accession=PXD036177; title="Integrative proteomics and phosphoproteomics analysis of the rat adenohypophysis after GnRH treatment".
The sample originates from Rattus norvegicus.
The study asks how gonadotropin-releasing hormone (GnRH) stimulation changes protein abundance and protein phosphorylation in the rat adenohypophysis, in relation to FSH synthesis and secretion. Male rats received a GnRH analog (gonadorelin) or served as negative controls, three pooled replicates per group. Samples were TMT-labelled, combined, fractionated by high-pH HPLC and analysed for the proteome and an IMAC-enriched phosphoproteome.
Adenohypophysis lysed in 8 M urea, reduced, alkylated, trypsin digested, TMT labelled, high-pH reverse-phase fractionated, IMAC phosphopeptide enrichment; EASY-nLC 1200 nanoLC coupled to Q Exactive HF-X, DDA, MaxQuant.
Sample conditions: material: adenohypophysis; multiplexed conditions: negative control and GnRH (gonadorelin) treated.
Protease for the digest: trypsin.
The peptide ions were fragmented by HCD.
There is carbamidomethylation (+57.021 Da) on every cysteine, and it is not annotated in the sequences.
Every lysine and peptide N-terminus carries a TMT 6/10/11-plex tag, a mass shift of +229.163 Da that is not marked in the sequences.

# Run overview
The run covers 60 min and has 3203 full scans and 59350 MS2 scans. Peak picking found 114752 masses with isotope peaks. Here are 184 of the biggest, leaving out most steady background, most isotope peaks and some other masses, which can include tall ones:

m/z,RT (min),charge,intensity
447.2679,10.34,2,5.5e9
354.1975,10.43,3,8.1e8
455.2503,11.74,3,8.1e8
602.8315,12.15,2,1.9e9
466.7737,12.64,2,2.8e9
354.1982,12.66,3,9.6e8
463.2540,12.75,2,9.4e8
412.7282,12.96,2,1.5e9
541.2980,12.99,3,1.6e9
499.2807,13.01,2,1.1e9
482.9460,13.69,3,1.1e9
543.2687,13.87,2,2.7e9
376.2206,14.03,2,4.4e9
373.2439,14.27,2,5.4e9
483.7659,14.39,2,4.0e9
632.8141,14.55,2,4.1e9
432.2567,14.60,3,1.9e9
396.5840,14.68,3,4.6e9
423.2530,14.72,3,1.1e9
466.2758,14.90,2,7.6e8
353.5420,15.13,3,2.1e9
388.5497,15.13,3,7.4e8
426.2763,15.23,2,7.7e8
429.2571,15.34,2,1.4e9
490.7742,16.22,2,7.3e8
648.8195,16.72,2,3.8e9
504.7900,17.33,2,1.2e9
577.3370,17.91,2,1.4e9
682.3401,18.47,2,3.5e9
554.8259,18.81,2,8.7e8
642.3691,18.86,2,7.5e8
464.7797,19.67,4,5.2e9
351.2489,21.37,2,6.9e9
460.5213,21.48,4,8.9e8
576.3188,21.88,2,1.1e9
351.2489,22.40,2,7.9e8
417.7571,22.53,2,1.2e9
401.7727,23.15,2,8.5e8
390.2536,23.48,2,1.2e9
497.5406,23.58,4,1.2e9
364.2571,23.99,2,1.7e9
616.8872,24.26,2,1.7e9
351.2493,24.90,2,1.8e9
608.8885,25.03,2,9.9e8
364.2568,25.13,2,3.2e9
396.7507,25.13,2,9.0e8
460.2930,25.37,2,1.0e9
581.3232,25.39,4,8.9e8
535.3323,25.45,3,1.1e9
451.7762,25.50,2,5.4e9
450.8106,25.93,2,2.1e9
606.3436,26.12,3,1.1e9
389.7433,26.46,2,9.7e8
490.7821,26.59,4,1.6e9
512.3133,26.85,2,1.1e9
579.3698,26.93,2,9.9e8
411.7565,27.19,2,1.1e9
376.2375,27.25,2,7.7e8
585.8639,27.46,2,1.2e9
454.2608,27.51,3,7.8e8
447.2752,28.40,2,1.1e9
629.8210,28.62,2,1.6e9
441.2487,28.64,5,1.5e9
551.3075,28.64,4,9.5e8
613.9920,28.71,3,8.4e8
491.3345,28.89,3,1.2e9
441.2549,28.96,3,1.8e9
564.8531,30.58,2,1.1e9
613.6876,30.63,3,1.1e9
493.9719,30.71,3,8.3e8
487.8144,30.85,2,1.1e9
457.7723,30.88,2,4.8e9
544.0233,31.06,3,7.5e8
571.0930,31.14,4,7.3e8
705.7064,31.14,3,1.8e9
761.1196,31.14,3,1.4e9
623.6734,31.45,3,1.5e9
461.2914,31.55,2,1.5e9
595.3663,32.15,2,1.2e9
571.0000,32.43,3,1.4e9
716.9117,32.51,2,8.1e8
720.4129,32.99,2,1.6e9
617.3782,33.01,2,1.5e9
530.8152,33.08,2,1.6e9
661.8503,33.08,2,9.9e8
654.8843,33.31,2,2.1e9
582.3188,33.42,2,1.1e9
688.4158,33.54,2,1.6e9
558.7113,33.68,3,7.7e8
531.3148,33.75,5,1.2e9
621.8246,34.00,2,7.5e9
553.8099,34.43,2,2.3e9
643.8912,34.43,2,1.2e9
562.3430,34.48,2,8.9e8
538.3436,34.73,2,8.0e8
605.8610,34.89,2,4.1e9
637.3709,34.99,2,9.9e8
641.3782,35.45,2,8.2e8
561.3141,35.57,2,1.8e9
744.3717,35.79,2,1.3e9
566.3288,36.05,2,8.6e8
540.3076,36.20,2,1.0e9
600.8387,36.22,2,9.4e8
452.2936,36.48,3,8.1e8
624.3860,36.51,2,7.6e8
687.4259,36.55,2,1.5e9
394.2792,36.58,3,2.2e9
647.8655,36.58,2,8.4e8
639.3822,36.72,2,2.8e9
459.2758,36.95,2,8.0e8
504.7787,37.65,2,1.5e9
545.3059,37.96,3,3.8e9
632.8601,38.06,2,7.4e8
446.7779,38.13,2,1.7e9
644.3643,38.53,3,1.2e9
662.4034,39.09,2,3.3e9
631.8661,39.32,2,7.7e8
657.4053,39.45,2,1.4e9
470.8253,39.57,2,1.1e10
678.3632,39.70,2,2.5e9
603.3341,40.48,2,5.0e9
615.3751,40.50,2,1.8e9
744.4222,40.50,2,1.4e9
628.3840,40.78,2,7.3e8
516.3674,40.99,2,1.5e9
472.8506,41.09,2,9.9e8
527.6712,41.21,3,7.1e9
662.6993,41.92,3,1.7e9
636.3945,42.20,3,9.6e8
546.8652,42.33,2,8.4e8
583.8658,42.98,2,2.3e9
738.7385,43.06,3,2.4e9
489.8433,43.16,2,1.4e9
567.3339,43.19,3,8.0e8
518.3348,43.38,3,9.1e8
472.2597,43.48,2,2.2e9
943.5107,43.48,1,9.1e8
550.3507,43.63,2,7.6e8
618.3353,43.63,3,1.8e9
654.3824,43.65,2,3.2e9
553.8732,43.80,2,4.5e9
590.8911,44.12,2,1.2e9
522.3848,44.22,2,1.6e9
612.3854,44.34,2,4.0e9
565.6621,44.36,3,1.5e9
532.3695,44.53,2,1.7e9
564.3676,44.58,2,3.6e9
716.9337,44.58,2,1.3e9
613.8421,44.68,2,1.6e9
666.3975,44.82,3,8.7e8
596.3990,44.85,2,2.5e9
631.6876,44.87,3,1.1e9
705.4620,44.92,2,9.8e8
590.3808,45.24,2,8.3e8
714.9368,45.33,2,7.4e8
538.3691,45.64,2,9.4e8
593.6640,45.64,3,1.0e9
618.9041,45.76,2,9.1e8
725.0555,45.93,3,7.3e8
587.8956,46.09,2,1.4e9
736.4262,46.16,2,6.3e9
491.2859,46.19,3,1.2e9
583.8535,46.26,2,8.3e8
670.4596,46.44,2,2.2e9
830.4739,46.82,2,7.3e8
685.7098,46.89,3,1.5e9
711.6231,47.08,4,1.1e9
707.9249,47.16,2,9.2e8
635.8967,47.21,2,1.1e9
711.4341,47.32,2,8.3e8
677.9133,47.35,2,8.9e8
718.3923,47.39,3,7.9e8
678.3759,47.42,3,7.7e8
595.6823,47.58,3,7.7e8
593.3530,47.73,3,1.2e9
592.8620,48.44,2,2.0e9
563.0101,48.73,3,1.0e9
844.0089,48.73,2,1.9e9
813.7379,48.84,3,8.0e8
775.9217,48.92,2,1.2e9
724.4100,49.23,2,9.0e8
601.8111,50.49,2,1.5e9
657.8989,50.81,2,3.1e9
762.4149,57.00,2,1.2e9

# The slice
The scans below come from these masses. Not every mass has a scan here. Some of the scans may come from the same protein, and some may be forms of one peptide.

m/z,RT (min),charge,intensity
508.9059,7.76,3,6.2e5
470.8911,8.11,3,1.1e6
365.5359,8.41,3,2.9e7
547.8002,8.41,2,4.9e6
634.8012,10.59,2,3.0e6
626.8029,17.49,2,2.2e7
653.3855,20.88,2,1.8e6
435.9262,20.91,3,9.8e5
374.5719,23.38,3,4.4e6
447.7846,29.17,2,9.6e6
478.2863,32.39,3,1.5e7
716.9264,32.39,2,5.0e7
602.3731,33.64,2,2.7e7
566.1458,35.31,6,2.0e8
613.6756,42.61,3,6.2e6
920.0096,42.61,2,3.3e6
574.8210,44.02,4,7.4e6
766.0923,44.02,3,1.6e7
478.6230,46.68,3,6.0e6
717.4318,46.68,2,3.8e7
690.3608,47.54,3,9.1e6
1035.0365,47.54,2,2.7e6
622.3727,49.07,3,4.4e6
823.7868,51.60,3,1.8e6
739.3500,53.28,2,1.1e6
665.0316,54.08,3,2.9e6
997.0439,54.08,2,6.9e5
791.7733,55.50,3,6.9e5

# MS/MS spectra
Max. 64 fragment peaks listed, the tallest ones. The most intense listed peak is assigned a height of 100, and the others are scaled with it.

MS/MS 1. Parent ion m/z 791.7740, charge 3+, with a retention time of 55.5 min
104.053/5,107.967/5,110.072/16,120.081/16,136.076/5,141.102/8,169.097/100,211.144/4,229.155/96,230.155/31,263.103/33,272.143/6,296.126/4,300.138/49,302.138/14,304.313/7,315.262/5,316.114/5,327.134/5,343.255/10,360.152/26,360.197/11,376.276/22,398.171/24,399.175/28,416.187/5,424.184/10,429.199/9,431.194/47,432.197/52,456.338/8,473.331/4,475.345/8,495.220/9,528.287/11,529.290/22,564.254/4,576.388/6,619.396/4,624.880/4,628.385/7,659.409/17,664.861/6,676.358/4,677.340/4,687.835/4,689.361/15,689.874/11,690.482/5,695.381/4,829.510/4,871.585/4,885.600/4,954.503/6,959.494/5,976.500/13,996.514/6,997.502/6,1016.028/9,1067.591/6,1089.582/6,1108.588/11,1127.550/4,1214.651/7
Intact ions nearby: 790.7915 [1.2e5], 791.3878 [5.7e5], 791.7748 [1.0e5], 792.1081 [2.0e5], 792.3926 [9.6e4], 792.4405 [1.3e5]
Ranked matches:
* ILYMMDEINNPVLTVK with a sodium ion in place of a proton (+21.982 Da) (unlocalised) | 40%
Protein: Cytochrome c oxidase subunit 2 (Mt-co2, P00406), if the peptide is right
Peak identities: 376.276 = y1; 475.345 = y2; 576.388 = y3; 885.600 = y6; 959.494 = y14++; 1016.028 = y15++; 343.255 = b1; 456.338 = b2; 619.396 = b3; 996.514 = b6; 315.262 = a1; 104.053 = Imm-M; 136.076 = Imm-Y

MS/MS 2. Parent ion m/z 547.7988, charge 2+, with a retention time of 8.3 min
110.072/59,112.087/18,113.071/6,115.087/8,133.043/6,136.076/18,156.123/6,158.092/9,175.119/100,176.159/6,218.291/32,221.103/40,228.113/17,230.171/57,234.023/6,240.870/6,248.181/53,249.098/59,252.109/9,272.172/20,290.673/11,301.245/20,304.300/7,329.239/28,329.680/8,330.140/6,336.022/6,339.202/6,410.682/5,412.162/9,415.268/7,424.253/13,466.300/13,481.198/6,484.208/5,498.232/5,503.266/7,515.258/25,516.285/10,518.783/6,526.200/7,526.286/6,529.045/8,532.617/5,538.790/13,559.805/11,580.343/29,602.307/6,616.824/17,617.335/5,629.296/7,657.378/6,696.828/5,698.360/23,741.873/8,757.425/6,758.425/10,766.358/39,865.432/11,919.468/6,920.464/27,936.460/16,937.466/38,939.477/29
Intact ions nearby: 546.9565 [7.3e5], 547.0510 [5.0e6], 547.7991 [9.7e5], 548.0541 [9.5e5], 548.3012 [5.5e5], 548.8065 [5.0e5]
Ranked matches:
* VHNPAGDR | 95%
Protein: Testin (Tes, Q2LAP6)
Peak identities: 175.119 = y1; 515.258 = y5; 629.296 = y6; 766.358 = y7; 329.239 = b1; 466.300 = b2; 580.343 = b3; 339.202 = b4++; 920.464 = b7; 158.092 = y1-NH3; 330.140 = y3-NH3; 498.232 = y5-NH3; 301.245 = a1; 538.790 = precursor-H2O++; 110.072 = Imm-H; 112.087 = Imm-R-NH3; 230.171 = tag ion

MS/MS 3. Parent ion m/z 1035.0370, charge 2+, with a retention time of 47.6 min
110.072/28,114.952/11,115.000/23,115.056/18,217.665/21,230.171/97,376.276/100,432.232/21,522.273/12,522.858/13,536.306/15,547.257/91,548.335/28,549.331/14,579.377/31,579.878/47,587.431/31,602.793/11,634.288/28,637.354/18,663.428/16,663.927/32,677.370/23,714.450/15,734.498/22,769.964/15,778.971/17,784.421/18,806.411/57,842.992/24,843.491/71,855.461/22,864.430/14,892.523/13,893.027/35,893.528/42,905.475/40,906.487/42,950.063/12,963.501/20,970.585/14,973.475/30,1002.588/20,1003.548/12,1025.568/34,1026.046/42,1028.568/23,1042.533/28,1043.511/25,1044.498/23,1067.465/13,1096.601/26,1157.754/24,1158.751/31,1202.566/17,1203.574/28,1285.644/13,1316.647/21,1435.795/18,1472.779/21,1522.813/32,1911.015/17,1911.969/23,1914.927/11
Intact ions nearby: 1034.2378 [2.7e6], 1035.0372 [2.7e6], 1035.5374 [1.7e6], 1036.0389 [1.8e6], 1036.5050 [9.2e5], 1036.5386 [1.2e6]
Ranked matches:
* SDDSPLEAGLAFTCK | 99%
Protein: Sarcosine dehydrogenase, mitochondrial (Sardh, Q64380)
Peak identities: 376.276 = y1; 536.306 = y2; 637.354 = y3; 784.421 = y4; 855.461 = y5; 1025.568 = y7; 1096.601 = y8; 1435.795 = y11; 1522.813 = y12; 432.232 = b2; 547.257 = b3; 634.288 = b4; 973.475 = b7; 1044.498 = b8; 1285.644 = b11; 230.171 = tag ion

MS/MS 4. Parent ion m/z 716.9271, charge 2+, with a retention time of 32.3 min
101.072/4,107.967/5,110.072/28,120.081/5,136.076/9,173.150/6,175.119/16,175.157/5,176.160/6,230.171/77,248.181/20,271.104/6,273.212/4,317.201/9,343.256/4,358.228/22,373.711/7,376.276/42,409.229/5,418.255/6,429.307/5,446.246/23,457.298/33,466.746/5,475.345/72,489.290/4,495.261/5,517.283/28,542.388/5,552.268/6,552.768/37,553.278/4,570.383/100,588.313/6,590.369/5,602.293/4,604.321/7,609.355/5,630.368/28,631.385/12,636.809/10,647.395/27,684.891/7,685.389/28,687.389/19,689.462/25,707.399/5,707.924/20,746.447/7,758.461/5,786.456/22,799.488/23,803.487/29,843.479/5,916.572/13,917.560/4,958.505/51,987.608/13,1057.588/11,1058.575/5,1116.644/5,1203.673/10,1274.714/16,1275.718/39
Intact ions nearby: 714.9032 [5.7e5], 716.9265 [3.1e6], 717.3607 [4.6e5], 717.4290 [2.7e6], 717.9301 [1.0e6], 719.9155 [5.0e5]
Ranked matches:
* SEALGVGDVK | 99%
Protein: Testin (Tes, Q2LAP6)
Peak identities: 376.276 = y1; 475.345 = y2; 590.369 = y3; 647.395 = y4; 803.487 = y6; 916.572 = y7; 987.608 = y8; 1116.644 = y9; 317.201 = b1; 446.246 = b2; 517.283 = b3; 630.368 = b4; 687.389 = b5; 786.456 = b6; 843.479 = b7; 958.505 = b8; 418.255 = a2; 489.290 = a3; 758.461 = a6; 707.924 = precursor-H2O++; 230.171 = tag ion

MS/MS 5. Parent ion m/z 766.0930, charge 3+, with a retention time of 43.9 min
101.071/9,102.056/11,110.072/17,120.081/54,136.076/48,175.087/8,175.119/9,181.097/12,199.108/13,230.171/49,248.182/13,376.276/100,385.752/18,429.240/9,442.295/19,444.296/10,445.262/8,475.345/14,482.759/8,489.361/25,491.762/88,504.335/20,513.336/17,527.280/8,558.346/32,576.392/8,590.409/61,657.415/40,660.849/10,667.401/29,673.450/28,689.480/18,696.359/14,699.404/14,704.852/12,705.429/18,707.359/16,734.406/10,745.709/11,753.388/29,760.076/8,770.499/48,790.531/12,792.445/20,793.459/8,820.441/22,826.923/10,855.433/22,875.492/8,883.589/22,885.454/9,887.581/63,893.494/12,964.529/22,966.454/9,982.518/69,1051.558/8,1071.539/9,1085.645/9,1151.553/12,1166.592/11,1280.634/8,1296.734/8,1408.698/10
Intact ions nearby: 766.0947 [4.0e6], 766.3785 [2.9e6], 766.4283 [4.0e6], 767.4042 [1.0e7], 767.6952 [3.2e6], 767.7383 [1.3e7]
Ranked matches:
* NLTVILSDASAPGEGEHK | 98%
Protein: 5'-3' exoribonuclease (Xrn2, A6K799)
Peak identities: 376.276 = y1; 513.336 = y2; 699.404 = y4; 982.518 = y7; 491.762 = y7++; 527.280 = y8++; 558.346 = b3; 657.415 = b4; 770.499 = b5; 883.589 = b6; 1085.645 = b8; 482.759 = y7-H2O++; 1296.734 = b11-H2O; 102.056 = Imm-E; 110.072 = Imm-H; 230.171 = tag ion
Looks chimeric with: SQIFSTASDNQPTVTIK/3 at m/z 765.76, with 445.262 = b2; 489.361 = y2; 590.409 = y3; 689.480 = y4; 790.531 = y5; 792.445 = b5; 887.581 = y6; 893.494 = b6; 964.529 = b7; 1166.592 = b9; 1280.634 = b10; 1408.698 = b11

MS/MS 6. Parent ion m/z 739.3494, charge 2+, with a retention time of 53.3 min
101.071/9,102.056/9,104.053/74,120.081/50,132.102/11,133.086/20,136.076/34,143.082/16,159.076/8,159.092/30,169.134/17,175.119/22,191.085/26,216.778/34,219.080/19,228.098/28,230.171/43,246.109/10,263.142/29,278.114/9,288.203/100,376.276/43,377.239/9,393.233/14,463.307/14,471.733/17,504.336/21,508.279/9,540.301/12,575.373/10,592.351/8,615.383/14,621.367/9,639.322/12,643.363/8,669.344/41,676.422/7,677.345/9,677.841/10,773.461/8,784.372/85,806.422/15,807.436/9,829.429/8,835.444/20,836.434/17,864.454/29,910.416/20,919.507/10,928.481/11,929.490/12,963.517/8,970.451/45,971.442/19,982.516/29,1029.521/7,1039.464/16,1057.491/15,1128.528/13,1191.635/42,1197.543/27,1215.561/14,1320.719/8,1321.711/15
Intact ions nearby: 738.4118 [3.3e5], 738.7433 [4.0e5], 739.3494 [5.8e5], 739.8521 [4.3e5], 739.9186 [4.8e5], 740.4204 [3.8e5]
Ranked matches:
* YFEN[Deamidated]WSASMI | 99%
Protein: Cytochrome c oxidase subunit 2 (Mt-co2, P00406)
Peak identities: 132.102 = y1; 263.142 = y2; 393.233 = b1; 540.301 = b2; 669.344 = b3; 784.372 = b4; 970.451 = b5; 1057.491 = b6; 1128.528 = b7; 1215.561 = b8; 1039.464 = b6-H2O; 1197.543 = b8-H2O; 228.098 = internal SAS-H2O; 246.109 = internal SAS; 102.056 = Imm-E; 104.053 = Imm-M; 120.081 = Imm-F; 136.076 = Imm-Y; 159.092 = Imm-W; 230.171 = tag ion

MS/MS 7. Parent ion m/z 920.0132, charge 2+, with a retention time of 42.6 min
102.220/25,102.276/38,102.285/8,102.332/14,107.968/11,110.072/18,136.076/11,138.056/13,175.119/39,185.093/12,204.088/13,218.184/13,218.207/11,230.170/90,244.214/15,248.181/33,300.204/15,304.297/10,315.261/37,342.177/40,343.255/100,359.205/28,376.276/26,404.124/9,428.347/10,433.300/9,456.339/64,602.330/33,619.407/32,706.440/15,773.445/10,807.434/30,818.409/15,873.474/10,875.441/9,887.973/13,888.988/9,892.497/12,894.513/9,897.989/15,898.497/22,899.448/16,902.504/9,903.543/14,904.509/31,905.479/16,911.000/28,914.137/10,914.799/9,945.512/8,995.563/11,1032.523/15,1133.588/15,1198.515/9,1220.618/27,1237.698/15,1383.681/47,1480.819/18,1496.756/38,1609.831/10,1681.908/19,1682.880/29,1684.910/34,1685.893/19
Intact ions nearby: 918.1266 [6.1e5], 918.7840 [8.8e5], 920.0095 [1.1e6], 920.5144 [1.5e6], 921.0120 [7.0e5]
Ranked matches:
* LIYSTSTLESGVPSR | 99%
Protein: Ig-like domain-containing protein (A0ABK0LI92)
Peak identities: 175.119 = y1; 359.205 = y3; 602.330 = y6; 945.512 = y9; 1032.523 = y10; 1133.588 = y11; 1220.618 = y12; 1383.681 = y13; 1496.756 = y14; 343.255 = b1; 456.339 = b2; 619.407 = b3; 706.440 = b4; 894.513 = b6; 995.563 = b7; 1237.698 = b9; 1480.819 = b12; 342.177 = y3-NH3; 315.261 = a1; 428.347 = a2; 911.000 = precursor-H2O++; 185.093 = internal PS; 136.076 = Imm-Y; 230.170 = tag ion

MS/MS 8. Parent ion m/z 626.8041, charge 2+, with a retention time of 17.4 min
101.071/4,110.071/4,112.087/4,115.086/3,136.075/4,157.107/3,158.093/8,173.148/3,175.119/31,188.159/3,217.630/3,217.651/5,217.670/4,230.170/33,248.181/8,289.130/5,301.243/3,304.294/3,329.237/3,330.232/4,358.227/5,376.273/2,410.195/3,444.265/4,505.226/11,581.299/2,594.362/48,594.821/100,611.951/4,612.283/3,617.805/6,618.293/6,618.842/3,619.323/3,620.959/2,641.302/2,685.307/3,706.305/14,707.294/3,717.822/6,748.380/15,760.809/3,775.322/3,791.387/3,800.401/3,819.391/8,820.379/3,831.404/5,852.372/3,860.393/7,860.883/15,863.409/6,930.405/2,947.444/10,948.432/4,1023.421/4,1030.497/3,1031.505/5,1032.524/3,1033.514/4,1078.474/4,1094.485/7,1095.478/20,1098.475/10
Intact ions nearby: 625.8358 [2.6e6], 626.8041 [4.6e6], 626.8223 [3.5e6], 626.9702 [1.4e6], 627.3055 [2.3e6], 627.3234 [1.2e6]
Ranked matches:
* CDSNLQMR | 99%
Protein: Integrin alpha 3 variant B (Itga3, I4DUB5)
Peak identities: 175.119 = y1; 748.380 = y6; 863.409 = y7; 505.226 = b2; 706.305 = b4; 819.391 = b5; 947.444 = b6; 1078.474 = b7; 157.107 = y1-H2O; 158.093 = y1-NH3; 289.130 = y2-NH3; 930.405 = b6-NH3; 617.805 = precursor-H2O++; 618.293 = precursor-NH3++; 101.071 = Imm-Q; 112.087 = Imm-R-NH3; 230.170 = tag ion

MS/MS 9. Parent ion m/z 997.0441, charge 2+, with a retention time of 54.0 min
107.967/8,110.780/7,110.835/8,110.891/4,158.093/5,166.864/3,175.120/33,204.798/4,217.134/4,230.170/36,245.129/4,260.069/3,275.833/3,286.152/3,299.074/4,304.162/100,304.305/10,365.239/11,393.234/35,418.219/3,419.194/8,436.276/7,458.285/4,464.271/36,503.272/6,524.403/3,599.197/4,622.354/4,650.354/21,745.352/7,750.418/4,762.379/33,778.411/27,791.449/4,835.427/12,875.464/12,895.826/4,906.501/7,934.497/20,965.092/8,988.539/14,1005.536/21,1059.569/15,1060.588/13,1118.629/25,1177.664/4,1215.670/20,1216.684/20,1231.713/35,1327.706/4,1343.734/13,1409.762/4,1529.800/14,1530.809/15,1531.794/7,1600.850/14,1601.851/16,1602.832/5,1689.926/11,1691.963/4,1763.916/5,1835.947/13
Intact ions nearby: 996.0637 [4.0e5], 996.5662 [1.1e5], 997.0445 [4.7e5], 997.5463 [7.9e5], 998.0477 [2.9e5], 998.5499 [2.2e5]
Ranked matches:
* YAWQGVALLPFVDER | 99%
Protein: 5'-3' exoribonuclease (Xrn2, A6K799)
Peak identities: 175.120 = y1; 304.162 = y2; 419.194 = y3; 762.379 = y6; 875.464 = y7; 988.539 = y8; 1059.569 = y9; 1215.670 = y11; 1343.734 = y12; 1529.800 = y13; 1600.850 = y14; 393.234 = b1; 464.271 = b2; 650.354 = b3; 778.411 = b4; 835.427 = b5; 934.497 = b6; 1005.536 = b7; 1118.629 = b8; 1231.713 = b9; 1689.926 = b13; 158.093 = y1-NH3; 286.152 = y2-H2O; 745.352 = y6-NH3; 365.239 = a1; 436.276 = a2; 622.354 = a3; 750.418 = a4; 906.501 = a6; 217.134 = internal PF-CO; 245.129 = internal PF; 230.170 = tag ion; 1530.809 = y13 isotope; 1601.851 = y14 isotope

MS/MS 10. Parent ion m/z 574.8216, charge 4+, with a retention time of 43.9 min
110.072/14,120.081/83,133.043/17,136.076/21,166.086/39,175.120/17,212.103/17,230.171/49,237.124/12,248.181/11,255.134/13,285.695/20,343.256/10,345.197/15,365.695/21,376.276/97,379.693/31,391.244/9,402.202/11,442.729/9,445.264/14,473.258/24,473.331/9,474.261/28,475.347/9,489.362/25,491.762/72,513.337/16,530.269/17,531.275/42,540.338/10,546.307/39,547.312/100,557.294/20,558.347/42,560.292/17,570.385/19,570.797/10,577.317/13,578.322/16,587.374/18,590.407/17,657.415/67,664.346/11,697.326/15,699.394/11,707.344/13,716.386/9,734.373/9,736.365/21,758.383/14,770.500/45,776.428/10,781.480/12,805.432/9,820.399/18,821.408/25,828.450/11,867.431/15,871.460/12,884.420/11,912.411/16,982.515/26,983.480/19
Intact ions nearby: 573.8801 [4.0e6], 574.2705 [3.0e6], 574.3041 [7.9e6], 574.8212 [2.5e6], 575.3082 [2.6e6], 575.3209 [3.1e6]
The same neutral mass as scan 5, in a different charge state and at about the same time. Shared peaks include that scan's b3, b4, b5, y1, y2, y4, y7 and y7++.
Ranked matches:
* NLTVILSDASAPGEGEHK | 98%
Protein: 5'-3' exoribonuclease (Xrn2, A6K799)
Peak identities: 376.276 = y1; 513.337 = y2; 699.394 = y4; 828.450 = y5; 982.515 = y7; 491.762 = y7++; 570.797 = y9++; 707.344 = y12++; 558.347 = b3; 657.415 = b4; 770.500 = b5; 540.338 = b3-H2O; 110.072 = Imm-H; 230.171 = tag ion

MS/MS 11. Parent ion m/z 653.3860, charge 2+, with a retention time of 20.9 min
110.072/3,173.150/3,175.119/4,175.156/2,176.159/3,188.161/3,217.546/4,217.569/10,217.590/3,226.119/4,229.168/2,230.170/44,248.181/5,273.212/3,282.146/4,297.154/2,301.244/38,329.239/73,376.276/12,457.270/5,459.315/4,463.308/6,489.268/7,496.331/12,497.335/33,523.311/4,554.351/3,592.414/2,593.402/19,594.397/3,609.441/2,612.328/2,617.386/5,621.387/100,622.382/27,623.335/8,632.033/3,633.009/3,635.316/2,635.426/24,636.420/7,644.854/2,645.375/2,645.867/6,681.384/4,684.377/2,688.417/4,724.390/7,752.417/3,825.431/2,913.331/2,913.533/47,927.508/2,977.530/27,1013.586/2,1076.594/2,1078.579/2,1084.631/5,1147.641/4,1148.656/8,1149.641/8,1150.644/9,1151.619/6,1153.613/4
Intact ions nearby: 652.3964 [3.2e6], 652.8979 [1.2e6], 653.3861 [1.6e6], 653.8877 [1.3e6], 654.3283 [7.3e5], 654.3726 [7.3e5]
Ranked matches:
* VPQASAM[Oxidation]K | 95%
Protein: Adenosylhomocysteinase-like 2 (Ahcyl2, A0A8I6ABA9)
Peak identities: 376.276 = y1; 523.311 = y2; 681.384 = y4; 752.417 = y5; 977.530 = y7; 489.268 = y7++; 329.239 = b1; 554.351 = b3; 459.315 = y2-CH4SO; 617.386 = y4-CH4SO; 688.417 = y5-CH4SO; 913.533 = y7-CH4SO; 457.270 = y7-CH4SO++; 301.244 = a1; 621.387 = precursor-CH4SO++; 297.154 = internal PQA; 230.170 = tag ion

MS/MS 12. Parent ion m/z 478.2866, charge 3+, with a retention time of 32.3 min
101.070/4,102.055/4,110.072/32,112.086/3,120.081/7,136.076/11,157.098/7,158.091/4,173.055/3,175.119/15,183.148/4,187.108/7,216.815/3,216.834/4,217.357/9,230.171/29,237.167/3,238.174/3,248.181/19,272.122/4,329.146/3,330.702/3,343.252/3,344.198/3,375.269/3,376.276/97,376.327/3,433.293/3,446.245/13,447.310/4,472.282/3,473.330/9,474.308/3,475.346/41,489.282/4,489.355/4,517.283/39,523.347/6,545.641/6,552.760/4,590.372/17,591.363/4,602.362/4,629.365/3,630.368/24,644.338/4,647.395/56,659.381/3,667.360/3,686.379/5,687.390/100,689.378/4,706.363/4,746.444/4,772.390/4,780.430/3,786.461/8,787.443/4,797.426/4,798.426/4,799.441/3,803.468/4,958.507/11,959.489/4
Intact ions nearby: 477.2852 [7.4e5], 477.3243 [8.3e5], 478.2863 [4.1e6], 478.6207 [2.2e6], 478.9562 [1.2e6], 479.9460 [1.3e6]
The same neutral mass as scan 4, in a different charge state and at about the same time. Shared peaks include that scan's b4, b5, b6, b8, y1, y2, y3 and y4.
Ranked matches:
* SEALGVGDVK | 99%
Protein: Testin (Tes, Q2LAP6)
Peak identities: 376.276 = y1; 475.346 = y2; 238.174 = y2++; 590.372 = y3; 647.395 = y4; 446.245 = b2; 517.283 = b3; 630.368 = b4; 687.390 = b5; 786.461 = b6; 958.507 = b8; 472.282 = precursor-H2O+++; 157.098 = internal GV; 173.055 = internal GD; 272.122 = internal VGD; 329.146 = internal GVGD; 102.055 = Imm-E; 230.171 = tag ion

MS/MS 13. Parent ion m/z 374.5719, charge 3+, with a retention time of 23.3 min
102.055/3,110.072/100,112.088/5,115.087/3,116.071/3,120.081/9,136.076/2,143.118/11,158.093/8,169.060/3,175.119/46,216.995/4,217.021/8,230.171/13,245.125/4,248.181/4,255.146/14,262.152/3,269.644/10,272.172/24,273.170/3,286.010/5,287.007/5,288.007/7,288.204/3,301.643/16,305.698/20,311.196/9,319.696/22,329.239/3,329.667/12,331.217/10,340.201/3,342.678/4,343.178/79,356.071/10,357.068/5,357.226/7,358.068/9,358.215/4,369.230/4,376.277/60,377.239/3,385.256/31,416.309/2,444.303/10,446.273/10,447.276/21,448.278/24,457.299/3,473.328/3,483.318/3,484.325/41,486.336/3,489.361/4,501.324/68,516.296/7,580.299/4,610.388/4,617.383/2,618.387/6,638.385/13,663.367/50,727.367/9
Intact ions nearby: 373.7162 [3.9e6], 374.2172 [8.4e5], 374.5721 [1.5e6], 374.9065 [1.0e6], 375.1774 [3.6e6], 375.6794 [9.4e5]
Ranked matches:
* TLGHVIPR | 99%
Protein: 5'-3' exoribonuclease (Xrn2, A6K799)
Peak identities: 175.119 = y1; 272.172 = y2; 385.256 = y3; 484.325 = y4; 311.196 = y5++; 331.217 = b1; 444.303 = b2; 501.324 = b3; 638.385 = b4; 319.696 = b4++; 369.230 = b5++; 158.093 = y1-NH3; 255.146 = y2-NH3; 483.318 = b3-H2O; 416.309 = a2; 473.328 = a3; 610.388 = a4; 447.276 = internal HVIP; 110.072 = Imm-H; 112.088 = Imm-R-NH3; 230.171 = tag ion

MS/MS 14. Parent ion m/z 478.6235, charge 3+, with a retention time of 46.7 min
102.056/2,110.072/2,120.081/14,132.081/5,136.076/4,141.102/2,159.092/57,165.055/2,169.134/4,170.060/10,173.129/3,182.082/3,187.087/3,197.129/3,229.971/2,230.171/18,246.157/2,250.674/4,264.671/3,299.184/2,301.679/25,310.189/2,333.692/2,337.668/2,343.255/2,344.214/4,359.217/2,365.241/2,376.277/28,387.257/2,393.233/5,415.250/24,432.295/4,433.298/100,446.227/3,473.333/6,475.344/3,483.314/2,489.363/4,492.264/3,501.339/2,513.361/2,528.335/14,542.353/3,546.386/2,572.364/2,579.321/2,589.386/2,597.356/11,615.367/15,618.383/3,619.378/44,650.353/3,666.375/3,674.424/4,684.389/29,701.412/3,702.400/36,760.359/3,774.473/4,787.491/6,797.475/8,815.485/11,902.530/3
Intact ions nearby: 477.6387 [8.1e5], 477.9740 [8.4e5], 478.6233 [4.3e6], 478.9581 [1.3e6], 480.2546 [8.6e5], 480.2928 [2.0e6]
Ranked matches:
* NALSSLWGK | 99%
Protein: Eukaryotic translation initiation factor 3 subunit E (Eif3e, Q641X8)
Peak identities: 376.277 = y1; 433.298 = y2; 619.378 = y3; 310.189 = y3++; 344.214 = b1; 415.250 = b2; 528.335 = b3; 615.367 = b4; 702.400 = b5; 815.485 = b6; 301.679 = y3-NH3++; 597.356 = b4-H2O; 684.389 = b5-H2O; 797.475 = b6-H2O; 387.257 = a2; 787.491 = a6; 159.092 = Imm-W; 230.171 = tag ion

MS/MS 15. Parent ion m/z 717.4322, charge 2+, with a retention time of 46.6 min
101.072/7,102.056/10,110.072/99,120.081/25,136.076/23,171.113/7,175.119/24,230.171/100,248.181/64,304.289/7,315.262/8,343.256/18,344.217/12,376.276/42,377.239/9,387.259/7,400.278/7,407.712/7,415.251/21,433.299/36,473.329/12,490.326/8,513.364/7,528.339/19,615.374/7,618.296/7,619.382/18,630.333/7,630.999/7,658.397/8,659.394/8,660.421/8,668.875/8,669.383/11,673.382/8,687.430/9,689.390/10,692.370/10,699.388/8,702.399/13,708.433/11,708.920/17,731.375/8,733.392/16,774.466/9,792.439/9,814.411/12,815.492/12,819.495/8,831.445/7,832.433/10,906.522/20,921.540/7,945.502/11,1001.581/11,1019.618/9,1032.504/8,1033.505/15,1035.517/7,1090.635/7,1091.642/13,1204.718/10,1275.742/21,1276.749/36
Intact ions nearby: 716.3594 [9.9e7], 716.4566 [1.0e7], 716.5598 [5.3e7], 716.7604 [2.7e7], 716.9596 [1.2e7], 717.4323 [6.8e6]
Same neutral mass as scan 14, at another charge and at about the same time. The peaks in common include that scan's b2, b3, b4, b5, b6, y1, y2 and y3.
Ranked matches:
* NALSSLWGK | 99%
Protein: Eukaryotic translation initiation factor 3 subunit E (Eif3e, Q641X8)
Peak identities: 376.276 = y1; 433.299 = y2; 619.382 = y3; 819.495 = y5; 906.522 = y6; 1019.618 = y7; 1090.635 = y8; 344.217 = b1; 415.251 = b2; 528.339 = b3; 615.374 = b4; 702.399 = b5; 815.492 = b6; 1001.581 = b7; 387.259 = a2; 708.433 = precursor-H2O++; 708.920 = precursor-NH3++; 230.171 = tag ion

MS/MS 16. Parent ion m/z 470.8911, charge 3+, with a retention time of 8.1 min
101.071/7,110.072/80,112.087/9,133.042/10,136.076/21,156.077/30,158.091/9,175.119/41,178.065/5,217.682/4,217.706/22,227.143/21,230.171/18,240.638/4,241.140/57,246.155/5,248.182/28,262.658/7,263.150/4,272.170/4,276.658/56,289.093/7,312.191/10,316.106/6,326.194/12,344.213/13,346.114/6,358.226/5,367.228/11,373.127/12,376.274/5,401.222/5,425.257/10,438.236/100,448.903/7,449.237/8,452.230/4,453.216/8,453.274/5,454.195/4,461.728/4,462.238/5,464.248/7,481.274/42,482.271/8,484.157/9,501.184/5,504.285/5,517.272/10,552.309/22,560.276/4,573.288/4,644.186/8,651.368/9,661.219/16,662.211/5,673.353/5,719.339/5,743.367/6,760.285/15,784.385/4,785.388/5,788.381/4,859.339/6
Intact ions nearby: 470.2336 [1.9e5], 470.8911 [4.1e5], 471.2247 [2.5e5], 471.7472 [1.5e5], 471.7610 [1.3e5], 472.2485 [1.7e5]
Ranked matches:
* NHAVVCQGCH | 99%
Protein: Testin (Tes, Q2LAP6)
Peak identities: 156.077 = y1; 316.106 = y2; 373.127 = y3; 501.184 = y4; 661.219 = y5; 760.285 = y6; 344.213 = b1; 481.274 = b2; 241.140 = b2++; 552.309 = b3; 276.658 = b3++; 651.368 = b4; 326.194 = b4++; 484.157 = y4-NH3; 644.186 = y5-NH3; 464.248 = b2-NH3; 453.274 = a2; 101.071 = Imm-Q; 110.072 = Imm-H; 133.042 = Imm-C(cam); 230.171 = tag ion

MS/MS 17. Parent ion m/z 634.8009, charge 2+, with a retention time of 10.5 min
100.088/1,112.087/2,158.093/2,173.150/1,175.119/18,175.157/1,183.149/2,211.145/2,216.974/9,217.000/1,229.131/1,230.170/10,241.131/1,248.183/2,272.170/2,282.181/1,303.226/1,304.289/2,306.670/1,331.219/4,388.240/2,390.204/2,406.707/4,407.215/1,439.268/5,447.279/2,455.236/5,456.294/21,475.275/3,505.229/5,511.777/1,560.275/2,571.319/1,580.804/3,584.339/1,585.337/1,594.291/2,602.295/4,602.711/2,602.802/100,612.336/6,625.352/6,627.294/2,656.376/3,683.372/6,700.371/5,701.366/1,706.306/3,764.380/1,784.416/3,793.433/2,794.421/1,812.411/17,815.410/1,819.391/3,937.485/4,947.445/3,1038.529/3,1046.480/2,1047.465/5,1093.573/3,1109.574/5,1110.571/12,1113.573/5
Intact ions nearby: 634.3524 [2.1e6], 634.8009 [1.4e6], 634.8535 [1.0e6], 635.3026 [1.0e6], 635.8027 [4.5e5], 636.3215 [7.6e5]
Relative to scan 8, this peptide measures about 15.99 Da heavier. The peaks in common include that scan's b2, b4, b5, b6 and y1. Shifted by that mass: that scan's y6 to 764.380.
Ranked matches:
* CDSNLQM[Oxidation]R | 90%
Protein: Integrin alpha 3 variant B (Itga3, I4DUB5)
Peak identities: 175.119 = y1; 764.380 = y6; 390.204 = b1; 505.229 = b2; 706.306 = b4; 819.391 = b5; 947.445 = b6; 158.093 = y1-NH3; 602.802 = precursor-CH4SO++; 112.087 = Imm-R-NH3; 230.170 = tag ion
Looks chimeric with: TGSHAEPLAR/2 at m/z 634.35, with 388.240 = b2; 456.294 = y4; 475.275 = b3; 585.337 = y5; 612.336 = b4; 656.376 = y6; 683.372 = b5; 793.433 = y7; 812.411 = b6; 937.485 = y9

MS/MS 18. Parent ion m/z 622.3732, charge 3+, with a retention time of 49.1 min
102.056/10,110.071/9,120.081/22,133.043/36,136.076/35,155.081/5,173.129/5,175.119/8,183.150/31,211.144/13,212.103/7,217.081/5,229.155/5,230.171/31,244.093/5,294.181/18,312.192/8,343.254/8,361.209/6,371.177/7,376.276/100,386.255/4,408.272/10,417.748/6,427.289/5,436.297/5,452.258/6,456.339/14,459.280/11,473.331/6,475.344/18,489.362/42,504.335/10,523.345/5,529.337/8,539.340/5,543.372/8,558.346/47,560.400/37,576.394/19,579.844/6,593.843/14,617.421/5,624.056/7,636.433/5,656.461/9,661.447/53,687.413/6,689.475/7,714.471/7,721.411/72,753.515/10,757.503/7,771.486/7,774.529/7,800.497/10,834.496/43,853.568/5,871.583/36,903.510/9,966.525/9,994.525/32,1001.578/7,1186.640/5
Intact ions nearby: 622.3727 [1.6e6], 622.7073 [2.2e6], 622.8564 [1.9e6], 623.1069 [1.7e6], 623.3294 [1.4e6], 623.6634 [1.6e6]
Ranked matches:
* TGAVYLCPLTALK | 99%
Protein: Integrin alpha 3 variant B (Itga3, I4DUB5)
Peak identities: 376.276 = y1; 489.362 = y2; 560.400 = y3; 661.447 = y4; 774.529 = y5; 871.583 = y6; 436.297 = y6++; 459.280 = b3; 558.346 = b4; 721.411 = b5; 834.496 = b6; 994.525 = b7; 543.372 = y3-NH3; 757.503 = y5-NH3; 853.568 = y6-H2O; 427.289 = y6-H2O++; 1186.640 = b9-H2O; 966.525 = a7; 183.150 = internal PL-CO; 211.144 = internal PL; 294.181 = internal PLT-H2O; 312.192 = internal PLT; 371.177 = internal LCP; 133.043 = Imm-C(cam); 136.076 = Imm-Y; 230.171 = tag ion
Looks chimeric with: LISLTDENALAGNEELTVK/4 at m/z 622.85, with 456.339 = b2; 475.344 = y2; 576.394 = y3; 656.461 = b4; 689.475 = y4; 1001.578 = b7

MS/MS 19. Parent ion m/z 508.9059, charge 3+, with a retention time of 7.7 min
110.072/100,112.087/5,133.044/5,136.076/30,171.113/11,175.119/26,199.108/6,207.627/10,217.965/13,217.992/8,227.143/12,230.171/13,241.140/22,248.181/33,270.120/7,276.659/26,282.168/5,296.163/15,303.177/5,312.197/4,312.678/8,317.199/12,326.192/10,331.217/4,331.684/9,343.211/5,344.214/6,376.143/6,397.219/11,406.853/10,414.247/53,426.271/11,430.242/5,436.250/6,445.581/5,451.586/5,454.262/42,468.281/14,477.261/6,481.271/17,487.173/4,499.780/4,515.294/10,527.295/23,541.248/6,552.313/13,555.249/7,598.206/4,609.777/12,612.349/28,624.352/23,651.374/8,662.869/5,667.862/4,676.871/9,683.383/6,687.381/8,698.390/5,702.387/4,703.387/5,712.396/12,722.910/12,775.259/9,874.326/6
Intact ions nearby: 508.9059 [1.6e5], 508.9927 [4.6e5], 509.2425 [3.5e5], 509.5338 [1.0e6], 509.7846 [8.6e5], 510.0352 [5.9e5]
Against scan 16, the neutral mass is about 114.04 Da heavier. Shared peaks include that scan's b1, b2, b2++, b3, b3++, b4 and b4++. Moved by the same mass: scan 16's y1 to 270.120 (y2 here), y3 to 487.173 (y4 here), y5 to 775.259 (y6 here), y6 to 874.326 (y7 here).
Ranked matches:
* NHAVVCQGCHN | 99%
Protein: Testin (Tes, Q2LAP6)
Peak identities: 270.120 = y2; 487.173 = y4; 775.259 = y6; 874.326 = y7; 344.214 = b1; 481.271 = b2; 241.140 = b2++; 552.313 = b3; 276.659 = b3++; 651.374 = b4; 326.192 = b4++; 598.206 = y5-NH3; 110.072 = Imm-H; 133.044 = Imm-C(cam); 230.171 = tag ion

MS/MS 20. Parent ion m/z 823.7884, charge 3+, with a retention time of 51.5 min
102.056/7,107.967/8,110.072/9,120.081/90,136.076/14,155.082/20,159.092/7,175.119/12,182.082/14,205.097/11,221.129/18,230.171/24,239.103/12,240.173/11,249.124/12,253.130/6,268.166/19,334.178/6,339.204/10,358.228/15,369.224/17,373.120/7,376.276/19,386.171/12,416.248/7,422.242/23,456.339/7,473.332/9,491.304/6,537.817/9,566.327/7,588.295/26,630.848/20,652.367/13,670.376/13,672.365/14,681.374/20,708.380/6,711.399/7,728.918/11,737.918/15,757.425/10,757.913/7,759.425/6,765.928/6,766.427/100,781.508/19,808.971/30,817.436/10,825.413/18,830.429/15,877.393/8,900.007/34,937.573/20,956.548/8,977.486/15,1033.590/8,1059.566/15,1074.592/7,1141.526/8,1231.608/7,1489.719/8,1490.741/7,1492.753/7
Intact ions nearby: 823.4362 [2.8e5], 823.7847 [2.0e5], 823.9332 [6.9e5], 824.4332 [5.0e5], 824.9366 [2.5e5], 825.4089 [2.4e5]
Ranked matches:
* QPQQIIHGETLGLPGLATFGY | 99%
Protein: Integrin alpha 3 variant B (Itga3, I4DUB5)
Peak identities: 182.082 = y1; 239.103 = y2; 386.171 = y3; 825.413 = y8; 358.228 = b1; 711.399 = b4; 937.573 = b6; 537.817 = b7++; 566.327 = b8++; 630.848 = b9++; 681.374 = b10++; 737.918 = b11++; 766.427 = b12++; 900.007 = b15++; 956.548 = b16++; 672.365 = b10-H2O++; 757.425 = b12-H2O++; 757.913 = b12-NH3++; 1033.590 = b18-H2O++; 155.082 = internal PG; 205.097 = internal FG; 221.129 = internal TF-CO; 249.124 = internal TF; 268.166 = internal GLP; 339.204 = internal PGLA; 102.056 = Imm-E; 110.072 = Imm-H; 120.081 = Imm-F; 136.076 = Imm-Y; 230.171 = tag ion

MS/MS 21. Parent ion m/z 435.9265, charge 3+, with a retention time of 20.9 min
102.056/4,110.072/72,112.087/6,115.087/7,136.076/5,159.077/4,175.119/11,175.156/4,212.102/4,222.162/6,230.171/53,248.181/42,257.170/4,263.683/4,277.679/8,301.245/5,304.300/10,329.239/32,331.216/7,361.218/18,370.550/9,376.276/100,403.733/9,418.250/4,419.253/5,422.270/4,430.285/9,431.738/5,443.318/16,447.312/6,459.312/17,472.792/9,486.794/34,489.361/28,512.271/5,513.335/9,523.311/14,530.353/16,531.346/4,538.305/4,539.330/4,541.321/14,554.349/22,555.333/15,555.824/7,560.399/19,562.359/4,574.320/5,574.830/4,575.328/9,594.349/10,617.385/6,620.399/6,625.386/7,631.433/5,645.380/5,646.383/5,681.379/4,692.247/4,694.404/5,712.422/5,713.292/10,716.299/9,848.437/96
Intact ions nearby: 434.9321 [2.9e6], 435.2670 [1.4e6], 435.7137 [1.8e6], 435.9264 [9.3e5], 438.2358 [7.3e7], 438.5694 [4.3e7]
The same neutral mass as scan 11, in a different charge state and at about the same time. Recurring here: scan 11's b1, b3, y1, y2 and y4.
Ranked matches:
* VPQASAM[Oxidation]K | 99%
Protein: Adenosylhomocysteinase-like 2 (Ahcyl2, A0A8I6ABA9)
Peak identities: 376.276 = y1; 523.311 = y2; 594.349 = y3; 681.379 = y4; 329.239 = b1; 554.349 = b3; 625.386 = b4; 712.422 = b5; 459.312 = y2-CH4SO; 530.353 = y3-CH4SO; 617.385 = y4-CH4SO; 431.738 = y6-H2O++; 694.404 = b5-H2O; 301.245 = a1; 230.171 = tag ion

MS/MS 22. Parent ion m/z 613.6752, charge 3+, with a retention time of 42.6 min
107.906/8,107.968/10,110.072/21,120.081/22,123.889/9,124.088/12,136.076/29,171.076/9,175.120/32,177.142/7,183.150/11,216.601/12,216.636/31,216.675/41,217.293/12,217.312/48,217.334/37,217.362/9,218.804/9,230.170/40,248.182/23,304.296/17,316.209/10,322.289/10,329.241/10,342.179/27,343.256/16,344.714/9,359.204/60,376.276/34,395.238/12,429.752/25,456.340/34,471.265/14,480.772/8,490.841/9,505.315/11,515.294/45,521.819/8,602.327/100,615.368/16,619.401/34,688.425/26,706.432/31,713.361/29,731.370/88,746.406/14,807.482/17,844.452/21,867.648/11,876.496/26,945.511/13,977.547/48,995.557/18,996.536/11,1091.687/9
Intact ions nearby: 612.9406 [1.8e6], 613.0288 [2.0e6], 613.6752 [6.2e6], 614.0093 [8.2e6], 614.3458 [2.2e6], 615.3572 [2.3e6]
Same neutral mass as scan 7, in a different charge state and at about the same time. The peaks in common include that scan's b2, b3, b4, b7, y1, y3, y6 and y9.
Ranked matches:
* LIYSTSTLESGVPSR | 99%
Protein: Ig-like domain-containing protein (A0ABK0LI92)
Peak identities: 175.120 = y1; 359.204 = y3; 515.294 = y5; 602.327 = y6; 731.370 = y7; 844.452 = y8; 945.511 = y9; 343.256 = b1; 456.340 = b2; 619.401 = b3; 706.432 = b4; 807.482 = b5; 995.557 = b7; 342.179 = y3-NH3; 713.361 = y7-H2O; 688.425 = b4-H2O; 876.496 = b6-H2O; 977.547 = b7-H2O; 136.076 = Imm-Y; 230.170 = tag ion

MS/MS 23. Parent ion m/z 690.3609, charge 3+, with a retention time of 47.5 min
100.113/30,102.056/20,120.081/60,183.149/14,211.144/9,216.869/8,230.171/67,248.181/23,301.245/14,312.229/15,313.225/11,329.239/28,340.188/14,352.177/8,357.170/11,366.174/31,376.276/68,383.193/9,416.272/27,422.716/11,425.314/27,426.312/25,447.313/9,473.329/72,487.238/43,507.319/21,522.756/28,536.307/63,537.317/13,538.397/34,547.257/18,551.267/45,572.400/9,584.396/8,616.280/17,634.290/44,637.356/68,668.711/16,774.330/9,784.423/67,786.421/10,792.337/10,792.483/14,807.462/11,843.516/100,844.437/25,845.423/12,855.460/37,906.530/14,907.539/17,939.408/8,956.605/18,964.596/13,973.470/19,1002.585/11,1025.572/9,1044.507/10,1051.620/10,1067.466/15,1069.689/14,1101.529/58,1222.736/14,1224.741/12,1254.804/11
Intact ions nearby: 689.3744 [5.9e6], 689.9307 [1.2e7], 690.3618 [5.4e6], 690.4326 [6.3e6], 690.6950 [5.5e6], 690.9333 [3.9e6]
Same neutral mass as scan 3, in a different charge state and at about the same time. Shared peaks include that scan's b7, b8, y1, y2, y3, y4, y5 and y7.
Ranked matches:
* SDDSPLEAGLAFTCK | 99%
Protein: Sarcosine dehydrogenase, mitochondrial (Sardh, Q64380)
Peak identities: 376.276 = y1; 536.307 = y2; 637.356 = y3; 784.423 = y4; 855.460 = y5; 1025.572 = y7; 547.257 = b3; 634.290 = b4; 973.470 = b7; 1044.507 = b8; 1101.529 = b9; 616.280 = b4-H2O; 340.188 = internal PLE; 102.056 = Imm-E; 120.081 = Imm-F; 230.171 = tag ion

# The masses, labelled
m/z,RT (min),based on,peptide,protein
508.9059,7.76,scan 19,NHAVVCQGCHN,Tes
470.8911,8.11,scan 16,NHAVVCQGCH,Tes
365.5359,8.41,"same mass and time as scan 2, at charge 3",VHNPAGDR,Tes
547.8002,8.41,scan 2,VHNPAGDR,Tes
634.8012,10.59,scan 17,CDSNLQM[Oxidation]R,Itga3
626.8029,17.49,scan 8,CDSNLQMR,Itga3
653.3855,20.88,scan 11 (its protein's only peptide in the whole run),VPQASAM[Oxidation]K,Ahcyl2 (rests on one peptide)
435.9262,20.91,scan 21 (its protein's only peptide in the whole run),VPQASAM[Oxidation]K,Ahcyl2 (rests on one peptide)
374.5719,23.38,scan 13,TLGHVIPR,Xrn2
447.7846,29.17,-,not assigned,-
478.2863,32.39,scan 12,SEALGVGDVK,Tes
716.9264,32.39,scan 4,SEALGVGDVK,Tes
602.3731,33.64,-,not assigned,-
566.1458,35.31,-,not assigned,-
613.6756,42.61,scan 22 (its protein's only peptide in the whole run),LIYSTSTLESGVPSR,Ig-like domain-containing protein (A0ABK0LI92) (rests on one peptide)
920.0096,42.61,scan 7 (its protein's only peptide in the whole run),LIYSTSTLESGVPSR,Ig-like domain-containing protein (A0ABK0LI92) (rests on one peptide)
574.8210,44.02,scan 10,NLTVILSDASAPGEGEHK,Xrn2
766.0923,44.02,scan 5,NLTVILSDASAPGEGEHK,Xrn2
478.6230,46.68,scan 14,NALSSLWGK,Eif3e
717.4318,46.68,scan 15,NALSSLWGK,Eif3e
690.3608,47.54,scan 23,SDDSPLEAGLAFTCK,Sardh
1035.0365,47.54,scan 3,SDDSPLEAGLAFTCK,Sardh
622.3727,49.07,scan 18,TGAVYLCPLTALK,Itga3
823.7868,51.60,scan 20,QPQQIIHGETLGLPGLATFGY,Itga3
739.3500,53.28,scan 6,YFEN[Deamidated]WSASMI,Mt-co2
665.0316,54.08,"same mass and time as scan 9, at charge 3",YAWQGVALLPFVDER,Xrn2
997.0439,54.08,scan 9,YAWQGVALLPFVDER,Xrn2
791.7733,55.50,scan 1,ILYMMDEINNPVLTVK with a sodium ion in place of a proton (+21.982 Da) (unlocalised) (only a guess),"Mt-co2, if the peptide is right"

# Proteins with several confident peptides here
- Scans 2, 4, 12, 16 and 19: 4 peptides of Testin (Tes, Q2LAP6). These scans cover residues 184-193, 205-212 and 354-364 of its 419 residues.
- Scans 5, 9, 10 and 13: 3 peptides of 5'-3' exoribonuclease (Xrn2, A6K799). These scans cover residues 190-207, 642-656 and 817-824 of its 951 residues.
- Scans 8, 17, 18 and 20: 3 peptides of Integrin alpha 3 variant B (Itga3, I4DUB5). These scans cover residues 88-100, 412-432 and 621-628 of its 1067 residues.